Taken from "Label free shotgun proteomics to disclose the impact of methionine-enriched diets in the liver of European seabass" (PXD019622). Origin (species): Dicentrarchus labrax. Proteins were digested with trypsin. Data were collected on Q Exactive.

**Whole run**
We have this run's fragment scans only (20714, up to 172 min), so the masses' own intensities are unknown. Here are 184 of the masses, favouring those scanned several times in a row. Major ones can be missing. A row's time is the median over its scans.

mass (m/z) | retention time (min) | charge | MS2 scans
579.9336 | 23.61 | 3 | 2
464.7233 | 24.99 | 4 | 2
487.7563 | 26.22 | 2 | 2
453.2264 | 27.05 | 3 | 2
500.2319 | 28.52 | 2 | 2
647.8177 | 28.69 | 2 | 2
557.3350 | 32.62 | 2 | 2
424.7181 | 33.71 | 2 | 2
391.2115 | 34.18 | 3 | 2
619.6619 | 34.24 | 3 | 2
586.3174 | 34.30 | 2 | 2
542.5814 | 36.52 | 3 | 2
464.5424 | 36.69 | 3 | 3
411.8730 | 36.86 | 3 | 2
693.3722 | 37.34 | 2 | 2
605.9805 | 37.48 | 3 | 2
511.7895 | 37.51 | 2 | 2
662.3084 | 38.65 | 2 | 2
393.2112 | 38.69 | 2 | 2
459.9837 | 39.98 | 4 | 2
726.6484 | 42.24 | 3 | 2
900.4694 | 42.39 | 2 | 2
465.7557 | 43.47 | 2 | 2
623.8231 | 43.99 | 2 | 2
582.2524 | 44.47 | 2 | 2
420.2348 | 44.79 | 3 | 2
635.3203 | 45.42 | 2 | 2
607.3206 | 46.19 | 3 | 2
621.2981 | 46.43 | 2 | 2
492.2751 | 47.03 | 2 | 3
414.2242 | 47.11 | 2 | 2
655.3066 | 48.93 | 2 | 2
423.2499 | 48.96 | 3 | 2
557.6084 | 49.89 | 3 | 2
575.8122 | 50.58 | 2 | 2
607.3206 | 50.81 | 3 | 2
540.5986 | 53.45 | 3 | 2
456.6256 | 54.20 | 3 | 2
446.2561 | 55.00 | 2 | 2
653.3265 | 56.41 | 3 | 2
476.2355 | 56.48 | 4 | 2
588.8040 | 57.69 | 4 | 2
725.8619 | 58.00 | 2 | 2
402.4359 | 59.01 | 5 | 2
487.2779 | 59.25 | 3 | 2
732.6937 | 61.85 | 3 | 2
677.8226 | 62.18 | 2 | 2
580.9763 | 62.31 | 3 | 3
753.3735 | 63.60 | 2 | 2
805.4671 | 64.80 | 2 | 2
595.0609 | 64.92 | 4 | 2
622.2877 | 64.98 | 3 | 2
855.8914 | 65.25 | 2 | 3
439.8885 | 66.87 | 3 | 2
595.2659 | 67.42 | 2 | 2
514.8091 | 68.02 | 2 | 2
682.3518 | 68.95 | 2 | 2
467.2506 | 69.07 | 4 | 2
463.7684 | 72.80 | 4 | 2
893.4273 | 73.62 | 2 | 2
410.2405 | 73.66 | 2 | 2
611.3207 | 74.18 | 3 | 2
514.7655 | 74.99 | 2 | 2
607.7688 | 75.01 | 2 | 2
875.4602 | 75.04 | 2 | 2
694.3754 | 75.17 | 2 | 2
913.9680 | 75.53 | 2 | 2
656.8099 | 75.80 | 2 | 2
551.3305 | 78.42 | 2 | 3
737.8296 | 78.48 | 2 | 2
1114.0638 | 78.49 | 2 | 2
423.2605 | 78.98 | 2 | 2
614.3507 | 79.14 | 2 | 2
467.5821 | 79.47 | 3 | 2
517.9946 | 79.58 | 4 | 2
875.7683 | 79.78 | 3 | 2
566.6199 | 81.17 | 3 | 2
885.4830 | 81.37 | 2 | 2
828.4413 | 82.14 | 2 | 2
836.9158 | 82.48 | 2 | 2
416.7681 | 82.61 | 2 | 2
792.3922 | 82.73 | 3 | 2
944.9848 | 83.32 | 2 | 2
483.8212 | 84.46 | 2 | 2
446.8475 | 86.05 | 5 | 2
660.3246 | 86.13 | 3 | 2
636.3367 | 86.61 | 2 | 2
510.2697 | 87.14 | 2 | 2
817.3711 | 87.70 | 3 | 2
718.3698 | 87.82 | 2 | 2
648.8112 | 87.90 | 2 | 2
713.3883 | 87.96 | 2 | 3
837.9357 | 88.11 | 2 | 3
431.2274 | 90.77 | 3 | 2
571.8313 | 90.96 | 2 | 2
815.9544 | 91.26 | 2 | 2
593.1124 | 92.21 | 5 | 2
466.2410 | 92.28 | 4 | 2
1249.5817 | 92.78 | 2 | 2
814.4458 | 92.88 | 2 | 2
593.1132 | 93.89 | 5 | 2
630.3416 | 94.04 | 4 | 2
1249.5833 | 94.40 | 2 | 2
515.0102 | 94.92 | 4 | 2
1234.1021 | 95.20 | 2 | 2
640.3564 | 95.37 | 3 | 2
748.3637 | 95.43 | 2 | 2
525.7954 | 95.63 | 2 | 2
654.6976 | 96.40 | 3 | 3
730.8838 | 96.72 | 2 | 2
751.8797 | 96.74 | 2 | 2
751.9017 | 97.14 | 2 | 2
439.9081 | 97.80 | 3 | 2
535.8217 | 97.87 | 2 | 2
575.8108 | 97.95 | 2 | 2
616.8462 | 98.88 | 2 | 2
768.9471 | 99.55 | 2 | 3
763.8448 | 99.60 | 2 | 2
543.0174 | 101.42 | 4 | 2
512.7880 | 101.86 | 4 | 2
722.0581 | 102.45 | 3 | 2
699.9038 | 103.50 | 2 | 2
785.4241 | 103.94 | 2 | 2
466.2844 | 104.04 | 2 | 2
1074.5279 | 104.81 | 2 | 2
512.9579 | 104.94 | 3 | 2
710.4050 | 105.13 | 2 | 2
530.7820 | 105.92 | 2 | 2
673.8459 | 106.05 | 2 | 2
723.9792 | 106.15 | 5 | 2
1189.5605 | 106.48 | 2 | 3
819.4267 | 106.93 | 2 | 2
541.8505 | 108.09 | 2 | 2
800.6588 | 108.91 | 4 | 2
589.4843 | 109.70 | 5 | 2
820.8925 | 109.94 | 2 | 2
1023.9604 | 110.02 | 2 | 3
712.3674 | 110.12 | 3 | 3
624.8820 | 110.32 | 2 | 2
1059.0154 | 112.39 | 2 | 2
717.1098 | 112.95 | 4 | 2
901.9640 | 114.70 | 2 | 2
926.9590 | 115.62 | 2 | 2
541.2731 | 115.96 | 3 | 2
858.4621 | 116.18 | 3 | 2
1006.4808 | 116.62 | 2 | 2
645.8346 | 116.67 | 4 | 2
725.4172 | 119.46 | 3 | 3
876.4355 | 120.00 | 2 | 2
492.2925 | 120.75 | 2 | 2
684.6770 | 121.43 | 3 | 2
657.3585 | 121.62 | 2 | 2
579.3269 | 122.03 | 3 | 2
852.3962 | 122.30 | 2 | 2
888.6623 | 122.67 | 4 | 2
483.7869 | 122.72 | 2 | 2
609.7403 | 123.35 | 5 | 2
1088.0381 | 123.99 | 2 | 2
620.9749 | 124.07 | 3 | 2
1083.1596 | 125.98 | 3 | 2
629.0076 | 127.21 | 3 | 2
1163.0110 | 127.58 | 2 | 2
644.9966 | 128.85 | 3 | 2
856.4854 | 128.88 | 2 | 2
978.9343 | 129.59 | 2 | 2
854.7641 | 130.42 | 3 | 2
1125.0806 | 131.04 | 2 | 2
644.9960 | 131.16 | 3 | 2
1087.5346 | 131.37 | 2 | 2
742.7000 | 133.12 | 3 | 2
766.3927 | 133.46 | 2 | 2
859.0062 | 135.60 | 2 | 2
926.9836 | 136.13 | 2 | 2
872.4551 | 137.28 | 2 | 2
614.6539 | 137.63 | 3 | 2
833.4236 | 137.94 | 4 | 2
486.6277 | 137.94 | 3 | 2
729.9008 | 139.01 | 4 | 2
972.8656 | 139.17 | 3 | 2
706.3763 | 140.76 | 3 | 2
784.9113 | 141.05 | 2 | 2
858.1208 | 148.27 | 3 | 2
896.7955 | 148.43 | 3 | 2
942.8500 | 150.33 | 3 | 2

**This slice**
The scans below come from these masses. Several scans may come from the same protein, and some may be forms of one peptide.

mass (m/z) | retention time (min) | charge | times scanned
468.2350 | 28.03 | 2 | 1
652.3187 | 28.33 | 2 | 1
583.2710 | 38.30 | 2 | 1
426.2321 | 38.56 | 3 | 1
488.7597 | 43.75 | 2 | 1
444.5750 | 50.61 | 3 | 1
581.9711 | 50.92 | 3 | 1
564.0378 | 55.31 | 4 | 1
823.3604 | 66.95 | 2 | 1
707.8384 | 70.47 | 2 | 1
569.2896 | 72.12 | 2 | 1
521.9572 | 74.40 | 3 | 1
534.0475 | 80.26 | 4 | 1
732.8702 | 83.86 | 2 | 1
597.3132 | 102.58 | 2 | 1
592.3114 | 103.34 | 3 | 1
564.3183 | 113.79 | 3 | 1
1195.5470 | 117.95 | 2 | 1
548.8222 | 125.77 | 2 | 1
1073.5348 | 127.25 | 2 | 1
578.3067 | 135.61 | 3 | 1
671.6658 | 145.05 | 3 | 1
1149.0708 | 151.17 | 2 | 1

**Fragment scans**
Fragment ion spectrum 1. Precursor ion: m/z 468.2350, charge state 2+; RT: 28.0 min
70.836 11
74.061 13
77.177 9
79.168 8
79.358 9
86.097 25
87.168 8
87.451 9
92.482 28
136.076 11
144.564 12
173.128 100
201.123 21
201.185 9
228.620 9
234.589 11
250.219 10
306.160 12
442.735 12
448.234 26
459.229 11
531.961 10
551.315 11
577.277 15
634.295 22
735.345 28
Matched peaks:
74.061 imm. T
86.097 imm. L/I
173.128 a2
201.123 b2
306.160 y2
448.234 y4
459.229 p-H2O++
577.277 y5
634.295 y6
735.345 y7
ID: SLTGEAAMR
Estimated probability: 0.99
Alternatives: none in contention
Protein: Copine-3 (A0A8C4H1V0)

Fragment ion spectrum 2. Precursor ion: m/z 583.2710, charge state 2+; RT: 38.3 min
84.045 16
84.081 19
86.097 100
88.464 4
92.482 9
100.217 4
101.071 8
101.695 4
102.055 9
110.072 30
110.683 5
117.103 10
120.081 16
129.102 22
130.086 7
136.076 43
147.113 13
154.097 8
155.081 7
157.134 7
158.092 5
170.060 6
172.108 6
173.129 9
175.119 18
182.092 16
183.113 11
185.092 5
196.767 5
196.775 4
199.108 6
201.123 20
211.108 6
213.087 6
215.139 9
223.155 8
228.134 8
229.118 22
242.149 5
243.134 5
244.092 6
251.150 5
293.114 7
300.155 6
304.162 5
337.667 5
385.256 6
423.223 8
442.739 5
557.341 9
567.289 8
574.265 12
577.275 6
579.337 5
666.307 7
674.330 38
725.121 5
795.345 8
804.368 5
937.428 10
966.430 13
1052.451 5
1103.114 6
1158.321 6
Matched peaks:
84.045 imm. E-H2O
84.081 imm. K-NH3
86.097 imm. L/I
102.055 imm. E
120.081 imm. F
129.102 y1-H2O
130.086 y1-NH3
147.113 y1
201.123 a2
211.108 b2-H2O
229.118 b2
300.155 b3
423.223 y3
574.265 p-H2O++
666.307 y5
795.345 y6
937.428 y8
1052.451 y9
ID: IDAAENEFEK
Estimated probability: 0.99
Alternatives: none in contention
Protein: Protein transport protein Sec31A (sec31a, A0A8C4HUC2)

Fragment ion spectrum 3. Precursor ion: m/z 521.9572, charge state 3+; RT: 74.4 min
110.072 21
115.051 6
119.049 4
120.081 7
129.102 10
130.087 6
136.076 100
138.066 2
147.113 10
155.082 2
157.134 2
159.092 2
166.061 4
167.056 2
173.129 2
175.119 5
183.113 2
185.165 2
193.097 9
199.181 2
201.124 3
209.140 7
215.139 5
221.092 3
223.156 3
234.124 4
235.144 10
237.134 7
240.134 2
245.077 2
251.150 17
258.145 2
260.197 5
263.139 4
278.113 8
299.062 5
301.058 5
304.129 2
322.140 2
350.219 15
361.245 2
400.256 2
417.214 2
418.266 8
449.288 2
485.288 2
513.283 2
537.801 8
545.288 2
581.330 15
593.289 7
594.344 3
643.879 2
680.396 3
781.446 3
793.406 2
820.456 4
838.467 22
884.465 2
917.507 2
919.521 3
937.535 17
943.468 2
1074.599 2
Matched peaks:
110.072 imm. H
115.051 b2
129.102 y1-H2O
130.087 y1-NH3
136.076 imm. Y
147.113 y1
193.097 internal GY-CO
201.124 y4-NH3++
209.140 internal HV-CO
215.139 internal TL
221.092 internal GY
223.156 internal LH-CO
235.144 internal YV-CO
237.134 internal HV
240.134 internal VGT-H2O
251.150 internal LH
258.145 internal VGT
260.197 y2
263.139 internal YV
278.113 b3
304.129 internal YGT-H2O
322.140 internal YGT
350.219 internal VLH
361.245 y3
400.256 y4-H2O
418.266 y4
449.288 internal VLHV
513.283 internal YVLH
537.801 y10++
581.330 y5
594.344 y11++
643.879 y12++
680.396 y6
781.446 y7
820.456 y8-H2O
838.467 y8
884.465 b9
919.521 y9-H2O
937.535 y9
1074.599 y10
ID: GGYVLHVGTVYGTLK
Estimated probability: 0.99
Alternatives: none in contention
Protein: Alanine--tRNA ligase (AARS, A0A8P4FW16)

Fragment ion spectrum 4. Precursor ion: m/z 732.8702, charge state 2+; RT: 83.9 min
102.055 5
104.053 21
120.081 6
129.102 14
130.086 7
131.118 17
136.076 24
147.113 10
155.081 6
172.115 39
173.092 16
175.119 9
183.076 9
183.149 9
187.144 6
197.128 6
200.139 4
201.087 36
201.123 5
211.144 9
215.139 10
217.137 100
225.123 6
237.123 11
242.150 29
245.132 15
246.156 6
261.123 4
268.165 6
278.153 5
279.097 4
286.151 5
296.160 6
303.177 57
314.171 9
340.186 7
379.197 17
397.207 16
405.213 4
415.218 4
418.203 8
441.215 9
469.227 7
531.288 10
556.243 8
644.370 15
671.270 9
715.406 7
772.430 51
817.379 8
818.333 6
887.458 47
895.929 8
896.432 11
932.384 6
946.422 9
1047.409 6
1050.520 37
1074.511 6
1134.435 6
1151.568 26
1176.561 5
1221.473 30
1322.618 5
Matched peaks:
102.055 a1
136.076 imm. Y
173.092 a2
175.119 y1
183.076 b2-H2O
187.144 internal LT-CO
197.128 internal LT-H2O
201.087 b2
215.139 internal LT
242.150 internal GAL
279.097 internal YD
286.151 y2-NH3
296.160 b3-H2O
303.177 y2
314.171 b3
397.207 b4-H2O
415.218 b4
418.203 y3
531.288 y4
644.370 y5
715.406 y6
772.430 y7
887.458 y8
1050.520 y9
1151.568 y10
ID: EALTYDGALLDQR
Estimated probability: 0.99
Alternatives: none in contention
Protein: Eukaryotic translation initiation factor 4H (eif4h, A0A8P4KRR1)
Likely co-fragmented peptide: MISSDNFDDYMK, charge 2, m/z 733.30; its peaks: y1 147.113, b2 245.132, y2 278.153, y3 441.215, y4 556.243, y5 671.270, y6 818.333, y7 932.384, y8 1047.409, y9 1134.435, y10 1221.473

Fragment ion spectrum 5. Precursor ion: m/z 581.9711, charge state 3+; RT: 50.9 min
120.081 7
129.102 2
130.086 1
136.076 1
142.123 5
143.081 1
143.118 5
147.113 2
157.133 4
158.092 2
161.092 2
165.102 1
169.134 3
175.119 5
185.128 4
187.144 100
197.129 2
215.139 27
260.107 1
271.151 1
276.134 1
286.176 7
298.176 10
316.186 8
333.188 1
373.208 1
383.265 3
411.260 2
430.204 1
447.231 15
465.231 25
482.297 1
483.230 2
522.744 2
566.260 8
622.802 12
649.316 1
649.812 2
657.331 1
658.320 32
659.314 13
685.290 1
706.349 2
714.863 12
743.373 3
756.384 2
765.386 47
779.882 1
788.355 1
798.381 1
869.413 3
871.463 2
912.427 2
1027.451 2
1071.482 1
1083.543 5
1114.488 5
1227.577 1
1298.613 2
Matched peaks:
157.133 internal IA-CO
158.092 y1-NH3
175.119 y1
185.128 internal IA
187.144 a2
197.129 b2-H2O
215.139 b2
271.151 internal GGR
286.176 internal TIA
298.176 b3-H2O
316.186 b3
333.188 y3
411.260 b4-H2O
430.204 y4-NH3
447.231 y4
465.231 y9++
482.297 b5-H2O
483.230 internal RPDN
522.744 y10++
566.260 y11++
622.802 y12++
649.316 y13-H2O++
649.812 y13-NH3++
658.320 y13++
659.314 y6
714.863 y14++
756.384 y15-H2O++
765.386 y15++
798.381 y7-NH3
912.427 y9-NH3
1027.451 y10-NH3
1114.488 y11-NH3
1227.577 y12-NH3
1298.613 y13-NH3
ID: TITIALSDGGRPDNTGR
Estimated probability: 0.99
Alternatives: none in contention
Protein: Alanine--tRNA ligase (AARS, A0A8P4FW16)

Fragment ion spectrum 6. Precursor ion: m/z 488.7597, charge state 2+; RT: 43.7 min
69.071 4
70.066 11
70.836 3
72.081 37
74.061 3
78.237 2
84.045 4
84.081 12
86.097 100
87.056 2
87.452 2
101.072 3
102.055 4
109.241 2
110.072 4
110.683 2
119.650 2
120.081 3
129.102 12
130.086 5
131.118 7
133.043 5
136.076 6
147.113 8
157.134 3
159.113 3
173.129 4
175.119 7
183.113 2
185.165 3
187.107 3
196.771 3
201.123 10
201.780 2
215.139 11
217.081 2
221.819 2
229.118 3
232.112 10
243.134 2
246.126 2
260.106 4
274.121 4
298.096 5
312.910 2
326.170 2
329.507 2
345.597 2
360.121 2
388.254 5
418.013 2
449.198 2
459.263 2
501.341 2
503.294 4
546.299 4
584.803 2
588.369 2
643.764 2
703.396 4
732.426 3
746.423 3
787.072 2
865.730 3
Matched peaks:
84.081 imm. K-NH3
86.097 imm. L/I
129.102 y1-H2O
130.086 y1-NH3
133.043 imm. C(cam)
147.113 y1
201.123 y2-NH3
246.126 a2
274.121 b2
388.254 y4
501.341 y5
588.369 y6
703.396 y7
ID: IC[Carbamidomethyl]DSIGLAK
Estimated probability: 0.98
Alternatives: none in contention
Protein: DCC-interacting protein 13-alpha (appl1, A0A8C4DDM4)

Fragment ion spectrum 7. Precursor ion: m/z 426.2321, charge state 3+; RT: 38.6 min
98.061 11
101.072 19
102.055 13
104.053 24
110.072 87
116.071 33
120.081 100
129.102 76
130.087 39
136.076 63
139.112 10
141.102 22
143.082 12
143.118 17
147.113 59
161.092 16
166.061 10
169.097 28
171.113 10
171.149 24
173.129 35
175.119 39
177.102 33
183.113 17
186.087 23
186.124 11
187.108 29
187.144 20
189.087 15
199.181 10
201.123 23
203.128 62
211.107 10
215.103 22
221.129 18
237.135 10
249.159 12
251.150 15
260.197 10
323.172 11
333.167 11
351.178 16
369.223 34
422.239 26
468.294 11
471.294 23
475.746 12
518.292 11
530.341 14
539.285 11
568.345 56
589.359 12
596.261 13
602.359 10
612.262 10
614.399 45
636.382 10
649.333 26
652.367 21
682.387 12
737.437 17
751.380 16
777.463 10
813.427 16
Matched peaks:
101.072 imm. Q
104.053 imm. M
110.072 imm. H
129.102 y1-H2O
130.087 y1-NH3
147.113 y1
211.107 b2-NH3
323.172 internal PPQ
351.178 internal NVH
422.239 internal PPQV
471.294 y4
475.746 y8++
568.345 y5
682.387 y6
813.427 y7
ID: LNVHMNPPQVK
Estimated probability: 0.90
Alternatives: none in contention
Protein: Signal transducer and activator of transcription (A0A8P4G957)

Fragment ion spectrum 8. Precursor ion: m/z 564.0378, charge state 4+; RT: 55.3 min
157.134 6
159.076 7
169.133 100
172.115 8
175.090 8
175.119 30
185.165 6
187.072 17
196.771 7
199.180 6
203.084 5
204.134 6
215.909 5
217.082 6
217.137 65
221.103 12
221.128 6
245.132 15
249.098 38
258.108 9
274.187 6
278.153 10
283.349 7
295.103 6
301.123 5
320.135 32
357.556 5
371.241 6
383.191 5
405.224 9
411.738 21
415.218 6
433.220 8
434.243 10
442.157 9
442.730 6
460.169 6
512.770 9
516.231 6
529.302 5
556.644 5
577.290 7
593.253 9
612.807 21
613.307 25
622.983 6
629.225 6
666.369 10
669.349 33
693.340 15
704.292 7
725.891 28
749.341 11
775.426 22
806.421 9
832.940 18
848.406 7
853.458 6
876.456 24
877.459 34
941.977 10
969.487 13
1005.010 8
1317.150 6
Matched peaks:
175.119 y1
217.137 a2
245.132 b2
258.108 internal AGE
274.187 y2
371.241 y3
411.738 y7++
415.218 internal SDVI
512.770 y9++
577.290 y10++
612.807 y11++
613.307 y11++ M+1
666.369 y6
669.349 y12++
704.292 b7
725.891 y13++
775.426 y14++
832.940 y15++
876.456 y16++
969.487 y18++
1005.010 y19++
ID: IMAGESDVIIAESDRHTGPVR
Estimated probability: 0.99
Alternatives: none in contention
Protein: Protein transport protein Sec31A (sec31a, A0A8C4HUC2)

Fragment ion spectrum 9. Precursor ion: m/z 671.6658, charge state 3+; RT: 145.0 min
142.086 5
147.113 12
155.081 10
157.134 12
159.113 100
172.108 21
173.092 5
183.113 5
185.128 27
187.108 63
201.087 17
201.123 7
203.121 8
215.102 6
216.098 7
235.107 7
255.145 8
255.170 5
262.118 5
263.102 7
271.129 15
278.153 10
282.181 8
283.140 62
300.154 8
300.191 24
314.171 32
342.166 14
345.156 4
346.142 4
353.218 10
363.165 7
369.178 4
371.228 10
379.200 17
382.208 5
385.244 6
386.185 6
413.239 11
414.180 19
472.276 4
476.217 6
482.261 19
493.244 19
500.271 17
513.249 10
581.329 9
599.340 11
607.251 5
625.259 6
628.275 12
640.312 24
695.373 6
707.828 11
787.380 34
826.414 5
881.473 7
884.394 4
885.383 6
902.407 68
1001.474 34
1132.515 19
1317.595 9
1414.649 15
Matched peaks:
147.113 y1
155.081 internal PG
157.134 internal LA-CO
159.113 a2
173.092 internal AE-CO
185.128 internal LA
187.108 b2
201.087 internal AE
215.102 internal VD
216.098 internal NT
235.107 internal DF-CO
262.118 internal FN
263.102 internal DF
278.153 y2
282.181 b3-H2O
283.140 internal PGQ
300.154 internal AEV
300.191 b3
314.171 internal LAE
345.156 internal FNT-H2O
346.142 internal MVD
353.218 b4-H2O
363.165 internal FNT
371.228 b4
379.200 y3
382.208 internal VPGQ
413.239 internal VLAE
414.180 internal PGQM
472.276 a5
476.217 y4-NH3
482.261 b5-H2O
493.244 y4
500.271 b5
513.249 internal PGQMV
581.329 b6-H2O
599.340 b6
628.275 internal PGQMVD
640.312 y5
707.828 y12++
787.380 y6
881.473 b9
884.394 y7-H2O
885.383 y7-NH3
902.407 y7
1001.474 y8
1132.515 y9
1317.595 y11
1414.649 y12
ID: SVLAEVPGQMVDFFNTMK
Estimated probability: 0.99
Alternatives: none in contention
Protein: Copine-3 (A0A8C4H1V0)

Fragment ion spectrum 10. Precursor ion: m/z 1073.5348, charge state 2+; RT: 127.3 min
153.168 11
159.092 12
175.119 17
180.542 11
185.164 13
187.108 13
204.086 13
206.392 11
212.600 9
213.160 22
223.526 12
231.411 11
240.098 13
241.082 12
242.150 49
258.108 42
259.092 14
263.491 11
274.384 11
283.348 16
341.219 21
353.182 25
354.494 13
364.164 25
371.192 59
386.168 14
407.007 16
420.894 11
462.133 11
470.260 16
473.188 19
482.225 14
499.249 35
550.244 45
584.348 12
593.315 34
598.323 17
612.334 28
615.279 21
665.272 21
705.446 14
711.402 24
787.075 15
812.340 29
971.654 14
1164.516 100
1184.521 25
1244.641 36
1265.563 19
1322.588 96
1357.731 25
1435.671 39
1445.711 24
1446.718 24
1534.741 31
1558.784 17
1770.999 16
Matched peaks:
159.092 imm. W
185.164 internal IV-CO
187.108 y2-NH3
213.160 internal IV
240.098 internal QE-H2O
242.150 b2
258.108 internal QE
341.219 internal QIV
353.182 b3-H2O
364.164 y3
371.192 b3
386.168 internal QEQ
470.260 internal EQIV
482.225 b4-NH3
499.249 b4
550.244 y4
612.334 b5
615.279 internal PGTMLD
665.272 y5
711.402 b6
1164.516 y10
1265.563 y11
1322.588 y12
1435.671 y13
1534.741 y14
ID: LQEQIVIGTPGTMLDWC[Carbamidomethyl]GK
Estimated probability: 0.99
Alternatives: none in contention
Protein: RNA helicase (DDX19B, E6ZFF1)

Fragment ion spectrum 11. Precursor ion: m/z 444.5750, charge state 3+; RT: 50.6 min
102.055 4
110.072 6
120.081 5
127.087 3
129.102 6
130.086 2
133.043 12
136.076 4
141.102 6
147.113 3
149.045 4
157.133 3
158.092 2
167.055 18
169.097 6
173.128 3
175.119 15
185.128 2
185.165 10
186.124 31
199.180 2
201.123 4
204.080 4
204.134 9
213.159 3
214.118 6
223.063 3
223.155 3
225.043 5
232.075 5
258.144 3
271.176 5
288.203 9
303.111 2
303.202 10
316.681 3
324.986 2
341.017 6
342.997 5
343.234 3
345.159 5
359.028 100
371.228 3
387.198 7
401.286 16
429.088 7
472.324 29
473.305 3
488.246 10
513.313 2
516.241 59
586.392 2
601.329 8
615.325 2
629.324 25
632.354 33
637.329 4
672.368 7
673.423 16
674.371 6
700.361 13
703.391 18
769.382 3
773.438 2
Matched peaks:
102.055 imm. E
133.043 imm. C(cam)
158.092 y1-NH3
175.119 y1
271.176 y2-NH3
288.203 y2
303.111 internal AC[Carbamidomethyl]A
316.681 y5++
345.159 internal IAC[Carbamidomethyl]
387.198 b3
401.286 y3
472.324 y4
488.246 a4
516.241 b4
601.329 a5
615.325 y5-NH3
629.324 b5
632.354 y5
672.368 a6
700.361 b6
703.391 y6
ID: RTEEIAC[Carbamidomethyl]ALIR
Estimated probability: 0.99
Alternatives: none in contention
Protein: Alanine--tRNA ligase (AARS, A0A8P4FW16)
Likely co-fragmented peptide: NVSIGIVGK, charge 2, m/z 443.77; its peaks: y1 147.113, y2 204.134, b2 214.118, y3 303.202, y5 473.305, y6 586.392, y7 673.423

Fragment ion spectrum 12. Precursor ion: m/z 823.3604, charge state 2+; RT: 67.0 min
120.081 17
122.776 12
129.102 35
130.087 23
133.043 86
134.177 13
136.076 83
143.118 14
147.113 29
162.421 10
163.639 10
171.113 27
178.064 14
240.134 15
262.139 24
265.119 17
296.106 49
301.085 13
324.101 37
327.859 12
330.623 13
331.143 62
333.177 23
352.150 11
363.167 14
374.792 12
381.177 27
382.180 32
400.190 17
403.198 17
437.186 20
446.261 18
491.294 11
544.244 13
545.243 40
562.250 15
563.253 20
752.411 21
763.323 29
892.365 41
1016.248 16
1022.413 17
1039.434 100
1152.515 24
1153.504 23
Matched peaks:
120.081 imm. F
129.102 y1-H2O
130.087 y1-NH3
133.043 imm. C(cam)
136.076 imm. Y
143.118 a2
147.113 y1
171.113 b2
296.106 internal C[Carbamidomethyl]Y-CO
324.101 internal C[Carbamidomethyl]Y
331.143 b3
333.177 y3
437.186 internal C[Carbamidomethyl]YI
562.250 y5
763.323 y7
892.365 y8
1022.413 y9-NH3
1039.434 y9
1152.515 y10
ID: AVC[Carbamidomethyl]YIFESNNDGEK
Estimated probability: 0.99
Alternatives: none in contention
Protein: DCC-interacting protein 13-alpha (appl1, A0A8C4DDM4)

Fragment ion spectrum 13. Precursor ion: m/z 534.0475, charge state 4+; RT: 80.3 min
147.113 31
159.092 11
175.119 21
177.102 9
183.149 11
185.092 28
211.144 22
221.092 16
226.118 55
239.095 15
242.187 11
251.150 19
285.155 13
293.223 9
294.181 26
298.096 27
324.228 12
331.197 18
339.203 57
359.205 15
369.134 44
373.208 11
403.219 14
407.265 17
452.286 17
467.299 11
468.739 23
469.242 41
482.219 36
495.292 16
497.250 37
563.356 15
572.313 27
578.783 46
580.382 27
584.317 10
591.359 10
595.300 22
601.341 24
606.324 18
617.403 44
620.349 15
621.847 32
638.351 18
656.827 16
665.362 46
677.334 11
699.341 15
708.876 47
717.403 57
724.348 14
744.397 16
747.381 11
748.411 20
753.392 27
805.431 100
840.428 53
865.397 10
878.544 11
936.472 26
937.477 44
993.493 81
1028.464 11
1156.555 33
Matched peaks:
147.113 y1
242.187 b2
285.155 internal QGV
331.197 y3
339.203 internal PQL
403.219 y7++
452.286 internal PQLL
467.299 b4
468.739 y8++
497.250 y9++
563.356 b5-NH3
578.783 y10++
580.382 b5
584.317 y5-NH3
601.341 y5
656.827 y12++
748.411 y6
805.431 y7
878.544 b8
936.472 y8
993.493 y9
1156.555 y10
ID: LKPQLLQGVYGMGFNRPSK
Estimated probability: 0.99
Alternatives: none in contention
Protein: RNA helicase (DDX19B, E6ZFF1)

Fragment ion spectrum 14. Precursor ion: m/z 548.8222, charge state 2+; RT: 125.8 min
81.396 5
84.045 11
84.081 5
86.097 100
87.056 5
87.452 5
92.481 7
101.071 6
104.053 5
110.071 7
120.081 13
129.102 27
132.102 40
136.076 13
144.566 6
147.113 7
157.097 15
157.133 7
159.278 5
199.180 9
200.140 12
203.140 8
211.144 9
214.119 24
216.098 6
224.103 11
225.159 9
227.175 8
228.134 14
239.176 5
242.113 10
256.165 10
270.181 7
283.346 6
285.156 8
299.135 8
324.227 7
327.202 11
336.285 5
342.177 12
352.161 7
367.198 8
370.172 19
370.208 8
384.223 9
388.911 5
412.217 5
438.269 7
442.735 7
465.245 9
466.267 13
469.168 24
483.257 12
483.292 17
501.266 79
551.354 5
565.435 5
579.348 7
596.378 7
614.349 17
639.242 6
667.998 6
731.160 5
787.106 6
Matched peaks: -
ID: no peptide assigned

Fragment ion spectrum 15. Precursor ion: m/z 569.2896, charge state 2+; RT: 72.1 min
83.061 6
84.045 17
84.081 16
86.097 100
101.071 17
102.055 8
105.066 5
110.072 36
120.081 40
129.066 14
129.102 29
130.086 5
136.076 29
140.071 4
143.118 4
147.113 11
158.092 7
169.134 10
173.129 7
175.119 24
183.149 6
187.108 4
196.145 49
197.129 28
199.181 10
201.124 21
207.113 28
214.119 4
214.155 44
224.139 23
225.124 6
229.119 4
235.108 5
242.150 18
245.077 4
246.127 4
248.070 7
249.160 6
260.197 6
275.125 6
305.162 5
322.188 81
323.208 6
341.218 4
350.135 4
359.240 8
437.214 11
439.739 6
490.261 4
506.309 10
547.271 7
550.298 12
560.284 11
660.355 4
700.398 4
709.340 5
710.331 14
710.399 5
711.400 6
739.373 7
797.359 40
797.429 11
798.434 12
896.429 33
Matched peaks:
84.045 imm. Q-NH3
86.097 imm. L/I
101.071 a1
120.081 imm. F
158.092 y1-NH3
175.119 y1
187.108 internal VS
201.124 internal ID-CO
214.155 a2
224.139 b2-H2O
225.124 b2-NH3
229.119 internal ID
242.150 b2
248.070 internal SC[Carbamidomethyl]
305.162 y2-NH3
322.188 y2
323.208 b3-H2O
341.218 b3
437.214 y3
550.298 y4
560.284 p-H2O++
710.331 y5
797.359 y6
896.429 y7
ID: QIVSC[Carbamidomethyl]IDFR
Estimated probability: 0.99
Alternatives: none in contention
Protein: Mitochondrial enolase superfamily member 1 (ENOSF1, E6ZJ39)
Likely co-fragmented peptide: LYHHTGPVSGFFALR, charge 3, m/z 567.97; its peaks: y3 359.240, y4 506.309, b6 709.340, y6 710.399, y7 797.429

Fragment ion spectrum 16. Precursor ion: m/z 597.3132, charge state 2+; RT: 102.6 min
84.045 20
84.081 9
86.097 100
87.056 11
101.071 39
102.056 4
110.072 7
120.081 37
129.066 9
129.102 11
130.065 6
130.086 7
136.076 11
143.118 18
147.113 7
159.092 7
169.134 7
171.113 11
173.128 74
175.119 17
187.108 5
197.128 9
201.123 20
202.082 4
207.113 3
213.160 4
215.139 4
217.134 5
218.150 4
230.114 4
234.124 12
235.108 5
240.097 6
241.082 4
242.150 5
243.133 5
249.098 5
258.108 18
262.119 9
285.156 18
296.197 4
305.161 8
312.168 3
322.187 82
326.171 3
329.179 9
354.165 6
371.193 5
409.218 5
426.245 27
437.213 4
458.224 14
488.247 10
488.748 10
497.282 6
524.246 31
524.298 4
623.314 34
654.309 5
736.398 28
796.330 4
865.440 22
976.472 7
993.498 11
Matched peaks:
84.045 imm. E-H2O
86.097 imm. L/I
101.071 imm. Q
102.056 imm. E
120.081 imm. F
173.128 a2
175.119 y1
187.108 internal VS
201.123 b2
213.160 internal IV
215.139 internal EI-CO
230.114 internal QE-CO
240.097 internal QE-H2O
242.150 internal LQ
243.133 internal EI
258.108 internal QE
305.161 y2-NH3
322.187 y2
329.179 b3
371.193 internal LQE
437.213 y3
458.224 b4
488.247 y8-H2O++
488.748 y8-H2O++ M+1
524.246 y4
623.314 y5
736.398 y6
865.440 y7
976.472 y8-NH3
993.498 y8
ID: SLQEIVSDFR
Estimated probability: 0.99
Alternatives: none in contention
Protein: Mitochondrial enolase superfamily member 1 (ENOSF1, E6ZJ39)

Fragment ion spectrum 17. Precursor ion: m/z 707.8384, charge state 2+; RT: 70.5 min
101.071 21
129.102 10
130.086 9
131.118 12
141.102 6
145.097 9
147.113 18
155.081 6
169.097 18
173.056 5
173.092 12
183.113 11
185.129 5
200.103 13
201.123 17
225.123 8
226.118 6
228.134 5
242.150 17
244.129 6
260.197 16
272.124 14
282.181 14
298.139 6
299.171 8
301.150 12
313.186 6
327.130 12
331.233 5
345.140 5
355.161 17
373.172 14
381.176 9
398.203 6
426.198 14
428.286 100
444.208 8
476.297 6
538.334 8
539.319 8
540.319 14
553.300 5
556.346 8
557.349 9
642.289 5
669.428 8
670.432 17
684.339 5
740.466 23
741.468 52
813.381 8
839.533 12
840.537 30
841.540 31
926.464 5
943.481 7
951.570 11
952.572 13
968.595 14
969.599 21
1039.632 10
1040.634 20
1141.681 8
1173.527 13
Matched peaks:
101.071 imm. Q
129.102 y1-H2O
130.086 y1-NH3
147.113 y1
225.123 b2-NH3
242.150 b2
553.300 y5
642.289 y11-H2O++
684.339 y6
813.381 y7
926.464 y8
1173.527 y10
ID: IQSC[Carbamidomethyl]LEMTGTFK
Estimated probability: 0.90
Alternatives: none in contention
Protein: long-chain-fatty-acid--CoA ligase (zgc:101540, A0A8C4EJM4)

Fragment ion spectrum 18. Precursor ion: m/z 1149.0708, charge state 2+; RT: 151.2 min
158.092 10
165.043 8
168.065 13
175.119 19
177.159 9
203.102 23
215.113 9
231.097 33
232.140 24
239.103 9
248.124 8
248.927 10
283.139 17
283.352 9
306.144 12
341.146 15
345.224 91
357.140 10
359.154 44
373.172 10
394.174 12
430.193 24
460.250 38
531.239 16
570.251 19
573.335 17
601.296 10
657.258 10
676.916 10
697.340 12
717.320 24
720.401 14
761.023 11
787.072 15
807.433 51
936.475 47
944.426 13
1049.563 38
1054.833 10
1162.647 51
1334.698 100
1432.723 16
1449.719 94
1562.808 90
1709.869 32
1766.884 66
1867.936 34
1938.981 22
Matched peaks:
158.092 y1-NH3
175.119 y1
203.102 a2
215.113 y2-NH3
231.097 b2
232.140 y2
306.144 internal TGF
341.146 b3-H2O
345.224 y3
359.154 b3
430.193 b4
460.250 y4
531.239 b5
570.251 b6-H2O
573.335 y5
717.320 b7-H2O
720.401 y6
807.433 y7
936.475 y8
1049.563 y9
1162.647 y10
1334.698 y12
1449.719 y13
1562.808 y14
1709.869 y15
1766.884 y16
1867.936 y17
1938.981 y18
ID: TEQATGFIDGDLIESFLDLGR
Estimated probability: 0.99
Alternatives: none in contention
Protein: DNA damage-binding protein 1 (ddb1, A0A8C4I7V8)

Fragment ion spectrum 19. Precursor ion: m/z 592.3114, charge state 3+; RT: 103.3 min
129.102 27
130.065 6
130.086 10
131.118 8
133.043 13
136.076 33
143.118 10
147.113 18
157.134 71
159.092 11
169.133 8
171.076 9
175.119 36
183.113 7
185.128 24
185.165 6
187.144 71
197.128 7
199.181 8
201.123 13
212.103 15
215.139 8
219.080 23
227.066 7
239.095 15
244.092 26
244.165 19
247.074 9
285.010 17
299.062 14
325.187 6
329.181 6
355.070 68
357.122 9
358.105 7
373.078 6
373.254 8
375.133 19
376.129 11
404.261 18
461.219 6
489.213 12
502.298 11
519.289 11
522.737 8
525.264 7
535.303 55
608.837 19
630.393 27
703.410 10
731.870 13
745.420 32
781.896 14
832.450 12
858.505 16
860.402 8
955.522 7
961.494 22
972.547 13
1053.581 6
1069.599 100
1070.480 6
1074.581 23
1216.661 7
Matched peaks:
157.134 a2
175.119 y1
185.128 b2
325.187 internal PNL
373.254 y3
375.133 internal QDM
502.298 y4
535.303 y9++
608.837 y10++
630.393 y5
731.870 y12++
745.420 y6
858.505 y7
955.522 y8-NH3
972.547 y8
1069.599 y9
1216.661 y10
ID: ALQDMFPNLDKEVVR
Estimated probability: 0.99
Alternatives: none in contention
Protein: Toll interacting protein (tollip, A0A8P4KDU9)

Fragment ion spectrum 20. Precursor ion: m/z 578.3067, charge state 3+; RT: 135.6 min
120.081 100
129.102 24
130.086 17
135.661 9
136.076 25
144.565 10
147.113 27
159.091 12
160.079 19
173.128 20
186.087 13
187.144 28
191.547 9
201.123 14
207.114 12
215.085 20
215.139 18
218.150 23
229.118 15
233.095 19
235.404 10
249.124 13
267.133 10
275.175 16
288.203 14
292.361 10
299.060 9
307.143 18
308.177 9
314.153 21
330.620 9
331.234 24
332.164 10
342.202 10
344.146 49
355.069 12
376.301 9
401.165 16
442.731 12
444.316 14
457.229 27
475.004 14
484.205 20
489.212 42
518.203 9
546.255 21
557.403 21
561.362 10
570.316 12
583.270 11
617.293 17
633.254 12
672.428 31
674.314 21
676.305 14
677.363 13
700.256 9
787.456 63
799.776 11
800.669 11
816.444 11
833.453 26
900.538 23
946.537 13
Matched peaks:
129.102 y1-H2O
130.086 y1-NH3
147.113 y1
201.123 y2-NH3
215.085 b2-H2O
218.150 y2
233.095 b2
314.153 b3-H2O
331.234 y3
332.164 b3
342.202 internal DLI
344.146 internal LDD
401.165 internal VADD
444.316 y4
457.229 internal LDDL
557.403 y5
633.254 b6
672.428 y6
787.456 y7
900.538 y8
ID: MTVADDVTLDDLILAK
Estimated probability: 0.99
Alternatives: none in contention
Protein: 26S proteasome regulatory subunit 4 (PSMC1, A0A8P4GJ19)

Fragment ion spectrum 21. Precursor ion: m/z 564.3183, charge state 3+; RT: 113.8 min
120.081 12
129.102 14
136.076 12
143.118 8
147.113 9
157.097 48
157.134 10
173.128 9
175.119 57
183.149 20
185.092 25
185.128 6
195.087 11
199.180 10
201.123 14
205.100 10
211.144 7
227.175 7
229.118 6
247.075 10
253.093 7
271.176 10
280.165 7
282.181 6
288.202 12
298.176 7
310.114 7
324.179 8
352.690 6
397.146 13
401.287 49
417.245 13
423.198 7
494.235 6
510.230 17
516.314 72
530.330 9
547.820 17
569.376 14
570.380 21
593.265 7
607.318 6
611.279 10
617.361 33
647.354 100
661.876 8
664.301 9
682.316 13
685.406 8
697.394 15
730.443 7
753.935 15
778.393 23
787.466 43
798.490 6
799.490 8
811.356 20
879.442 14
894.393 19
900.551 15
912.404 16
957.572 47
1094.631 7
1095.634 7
Matched peaks:
157.097 a2
175.119 y1
185.092 b2
280.165 b3-H2O
282.181 internal PLA
298.176 b3
310.114 internal DHG
417.245 y3
423.198 internal LDHG
530.330 y4
547.820 y10++
617.361 y5
647.354 internal PLALDH
661.876 y12++
697.394 y13++
730.443 y6
753.935 y14++
787.466 y7
900.551 y8
957.572 y9
1094.631 y10
1095.634 y10 M+1
ID: SPLALDHGLGLSLLER
Estimated probability: 0.90
Alternatives: none in contention
Protein: RNA helicase (mov10a, A0A8C4NWM2)

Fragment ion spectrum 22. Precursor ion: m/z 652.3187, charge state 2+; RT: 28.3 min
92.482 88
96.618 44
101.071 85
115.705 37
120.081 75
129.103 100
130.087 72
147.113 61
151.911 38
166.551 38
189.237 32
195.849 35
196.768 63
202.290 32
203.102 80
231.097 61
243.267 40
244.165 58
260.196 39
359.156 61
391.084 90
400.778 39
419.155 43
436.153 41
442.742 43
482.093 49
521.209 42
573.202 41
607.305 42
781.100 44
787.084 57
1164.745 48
Matched peaks:
101.071 imm. Q
129.103 y1-H2O
130.087 y1-NH3
147.113 y1
203.102 a2
231.097 b2
244.165 y2
359.156 b3
ID: TEQVQNC[Carbamidomethyl]LSPK
Estimated probability: 0.90
Alternatives: none in contention
Protein: Copine-3 (A0A8C4H1V0)

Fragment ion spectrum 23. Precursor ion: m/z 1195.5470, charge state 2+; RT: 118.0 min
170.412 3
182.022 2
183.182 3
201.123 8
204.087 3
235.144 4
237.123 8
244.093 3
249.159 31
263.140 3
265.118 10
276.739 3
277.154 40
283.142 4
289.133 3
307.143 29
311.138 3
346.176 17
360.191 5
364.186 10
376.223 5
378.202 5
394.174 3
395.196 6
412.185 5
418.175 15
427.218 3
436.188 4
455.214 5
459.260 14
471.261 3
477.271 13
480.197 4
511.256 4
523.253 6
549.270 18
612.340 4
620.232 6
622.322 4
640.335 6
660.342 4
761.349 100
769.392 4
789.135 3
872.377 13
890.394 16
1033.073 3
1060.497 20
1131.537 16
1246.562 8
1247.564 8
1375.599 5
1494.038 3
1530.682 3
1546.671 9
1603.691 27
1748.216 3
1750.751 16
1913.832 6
Matched peaks:
201.123 internal VT
235.144 internal YV-CO
237.123 internal TY-CO
244.093 internal NE
249.159 a2
263.140 internal YV
265.118 internal TY
277.154 b2
283.142 internal YF-CO
289.133 y2-H2O
307.143 y2
311.138 internal YF
346.176 internal YVT-H2O
364.186 internal YVT
376.223 b3
394.174 internal TYF-H2O
412.185 internal TYF
418.175 y3-H2O
436.188 y3
455.214 internal LEPD
459.260 b4-H2O
477.271 b4
511.256 internal VTYF
549.270 y4
612.340 a5
622.322 b5-H2O
640.335 b5
761.349 y6
769.392 b6-H2O
872.377 y7-H2O
890.394 y7
1060.497 y9
1131.537 y10
1246.562 y11
1247.564 y11 M+1
1375.599 y12
1546.671 y14
1603.691 y15
1750.751 y16
1913.832 y17
ID: LYVTYFGGNEDAGLEPDLEC[Carbamidomethyl]K
Estimated probability: 0.99
Alternatives: none in contention
Protein: Alanine--tRNA ligase (AARS, A0A8P4FW16)

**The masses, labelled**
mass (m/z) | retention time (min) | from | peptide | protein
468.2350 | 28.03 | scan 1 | SLTGEAAMR | Copine-3 (A0A8C4H1V0)
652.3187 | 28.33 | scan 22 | TEQVQNC[Carbamidomethyl]LSPK | Copine-3 (A0A8C4H1V0)
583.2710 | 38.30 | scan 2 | IDAAENEFEK | sec31a
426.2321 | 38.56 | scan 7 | LNVHMNPPQVK | Signal transducer and activator of transcription (A0A8P4G957)
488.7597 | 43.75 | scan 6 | IC[Carbamidomethyl]DSIGLAK | appl1
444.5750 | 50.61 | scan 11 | RTEEIAC[Carbamidomethyl]ALIR | AARS
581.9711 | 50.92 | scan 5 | TITIALSDGGRPDNTGR | AARS
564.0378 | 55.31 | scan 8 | IMAGESDVIIAESDRHTGPVR | sec31a
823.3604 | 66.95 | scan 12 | AVC[Carbamidomethyl]YIFESNNDGEK | appl1
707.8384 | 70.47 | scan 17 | IQSC[Carbamidomethyl]LEMTGTFK | long-chain-fatty-acid--CoA ligase (A0A8C4EJM4)
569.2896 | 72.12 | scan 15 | QIVSC[Carbamidomethyl]IDFR | ENOSF1
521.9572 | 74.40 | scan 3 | GGYVLHVGTVYGTLK | AARS
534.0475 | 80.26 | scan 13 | LKPQLLQGVYGMGFNRPSK | DDX19B
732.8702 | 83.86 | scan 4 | EALTYDGALLDQR | eif4h
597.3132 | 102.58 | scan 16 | SLQEIVSDFR | ENOSF1
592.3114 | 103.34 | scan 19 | ALQDMFPNLDKEVVR | tollip
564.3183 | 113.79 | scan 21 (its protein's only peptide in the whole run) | SPLALDHGLGLSLLER | mov10a (rests on one peptide)
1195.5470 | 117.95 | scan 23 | LYVTYFGGNEDAGLEPDLEC[Carbamidomethyl]K | AARS
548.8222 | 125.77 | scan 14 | unlabelled | -
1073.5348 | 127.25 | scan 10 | LQEQIVIGTPGTMLDWC[Carbamidomethyl]GK | DDX19B
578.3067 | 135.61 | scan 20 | MTVADDVTLDDLILAK | PSMC1
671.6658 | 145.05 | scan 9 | SVLAEVPGQMVDFFNTMK | Copine-3 (A0A8C4H1V0)
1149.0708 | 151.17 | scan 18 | TEQATGFIDGDLIESFLDLGR | ddb1

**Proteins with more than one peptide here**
- Scans 1, 9 and 22: 3 peptides of Copine-3 (A0A8C4H1V0). These scans cover residues 73-83, 503-511 and 533-550 of its 566 residues.
- Scans 2 and 8: 2 peptides of Protein transport protein Sec31A (sec31a, A0A8C4HUC2). These scans cover residues 106-126 and 460-469 of its 1399 residues.
- Scans 3, 5, 11 and 23: 4 peptides of Alanine--tRNA ligase (AARS, A0A8P4FW16). These scans cover residues 133-153, 304-320, 570-584 and 651-661 of its 977 residues.
- Scans 6 and 12: 2 peptides of DCC-interacting protein 13-alpha (appl1, A0A8C4DDM4). These scans cover residues 598-620 of its 708 residues.
- Scans 10 and 13: 2 peptides of RNA helicase (DDX19B, E6ZFF1). These scans cover residues 108-126 and 218-236 of its 488 residues.
- Scans 15 and 16: 2 peptides of Mitochondrial enolase superfamily member 1 (ENOSF1, E6ZJ39). These scans cover residues 77-86 and 142-150 of its 437 residues.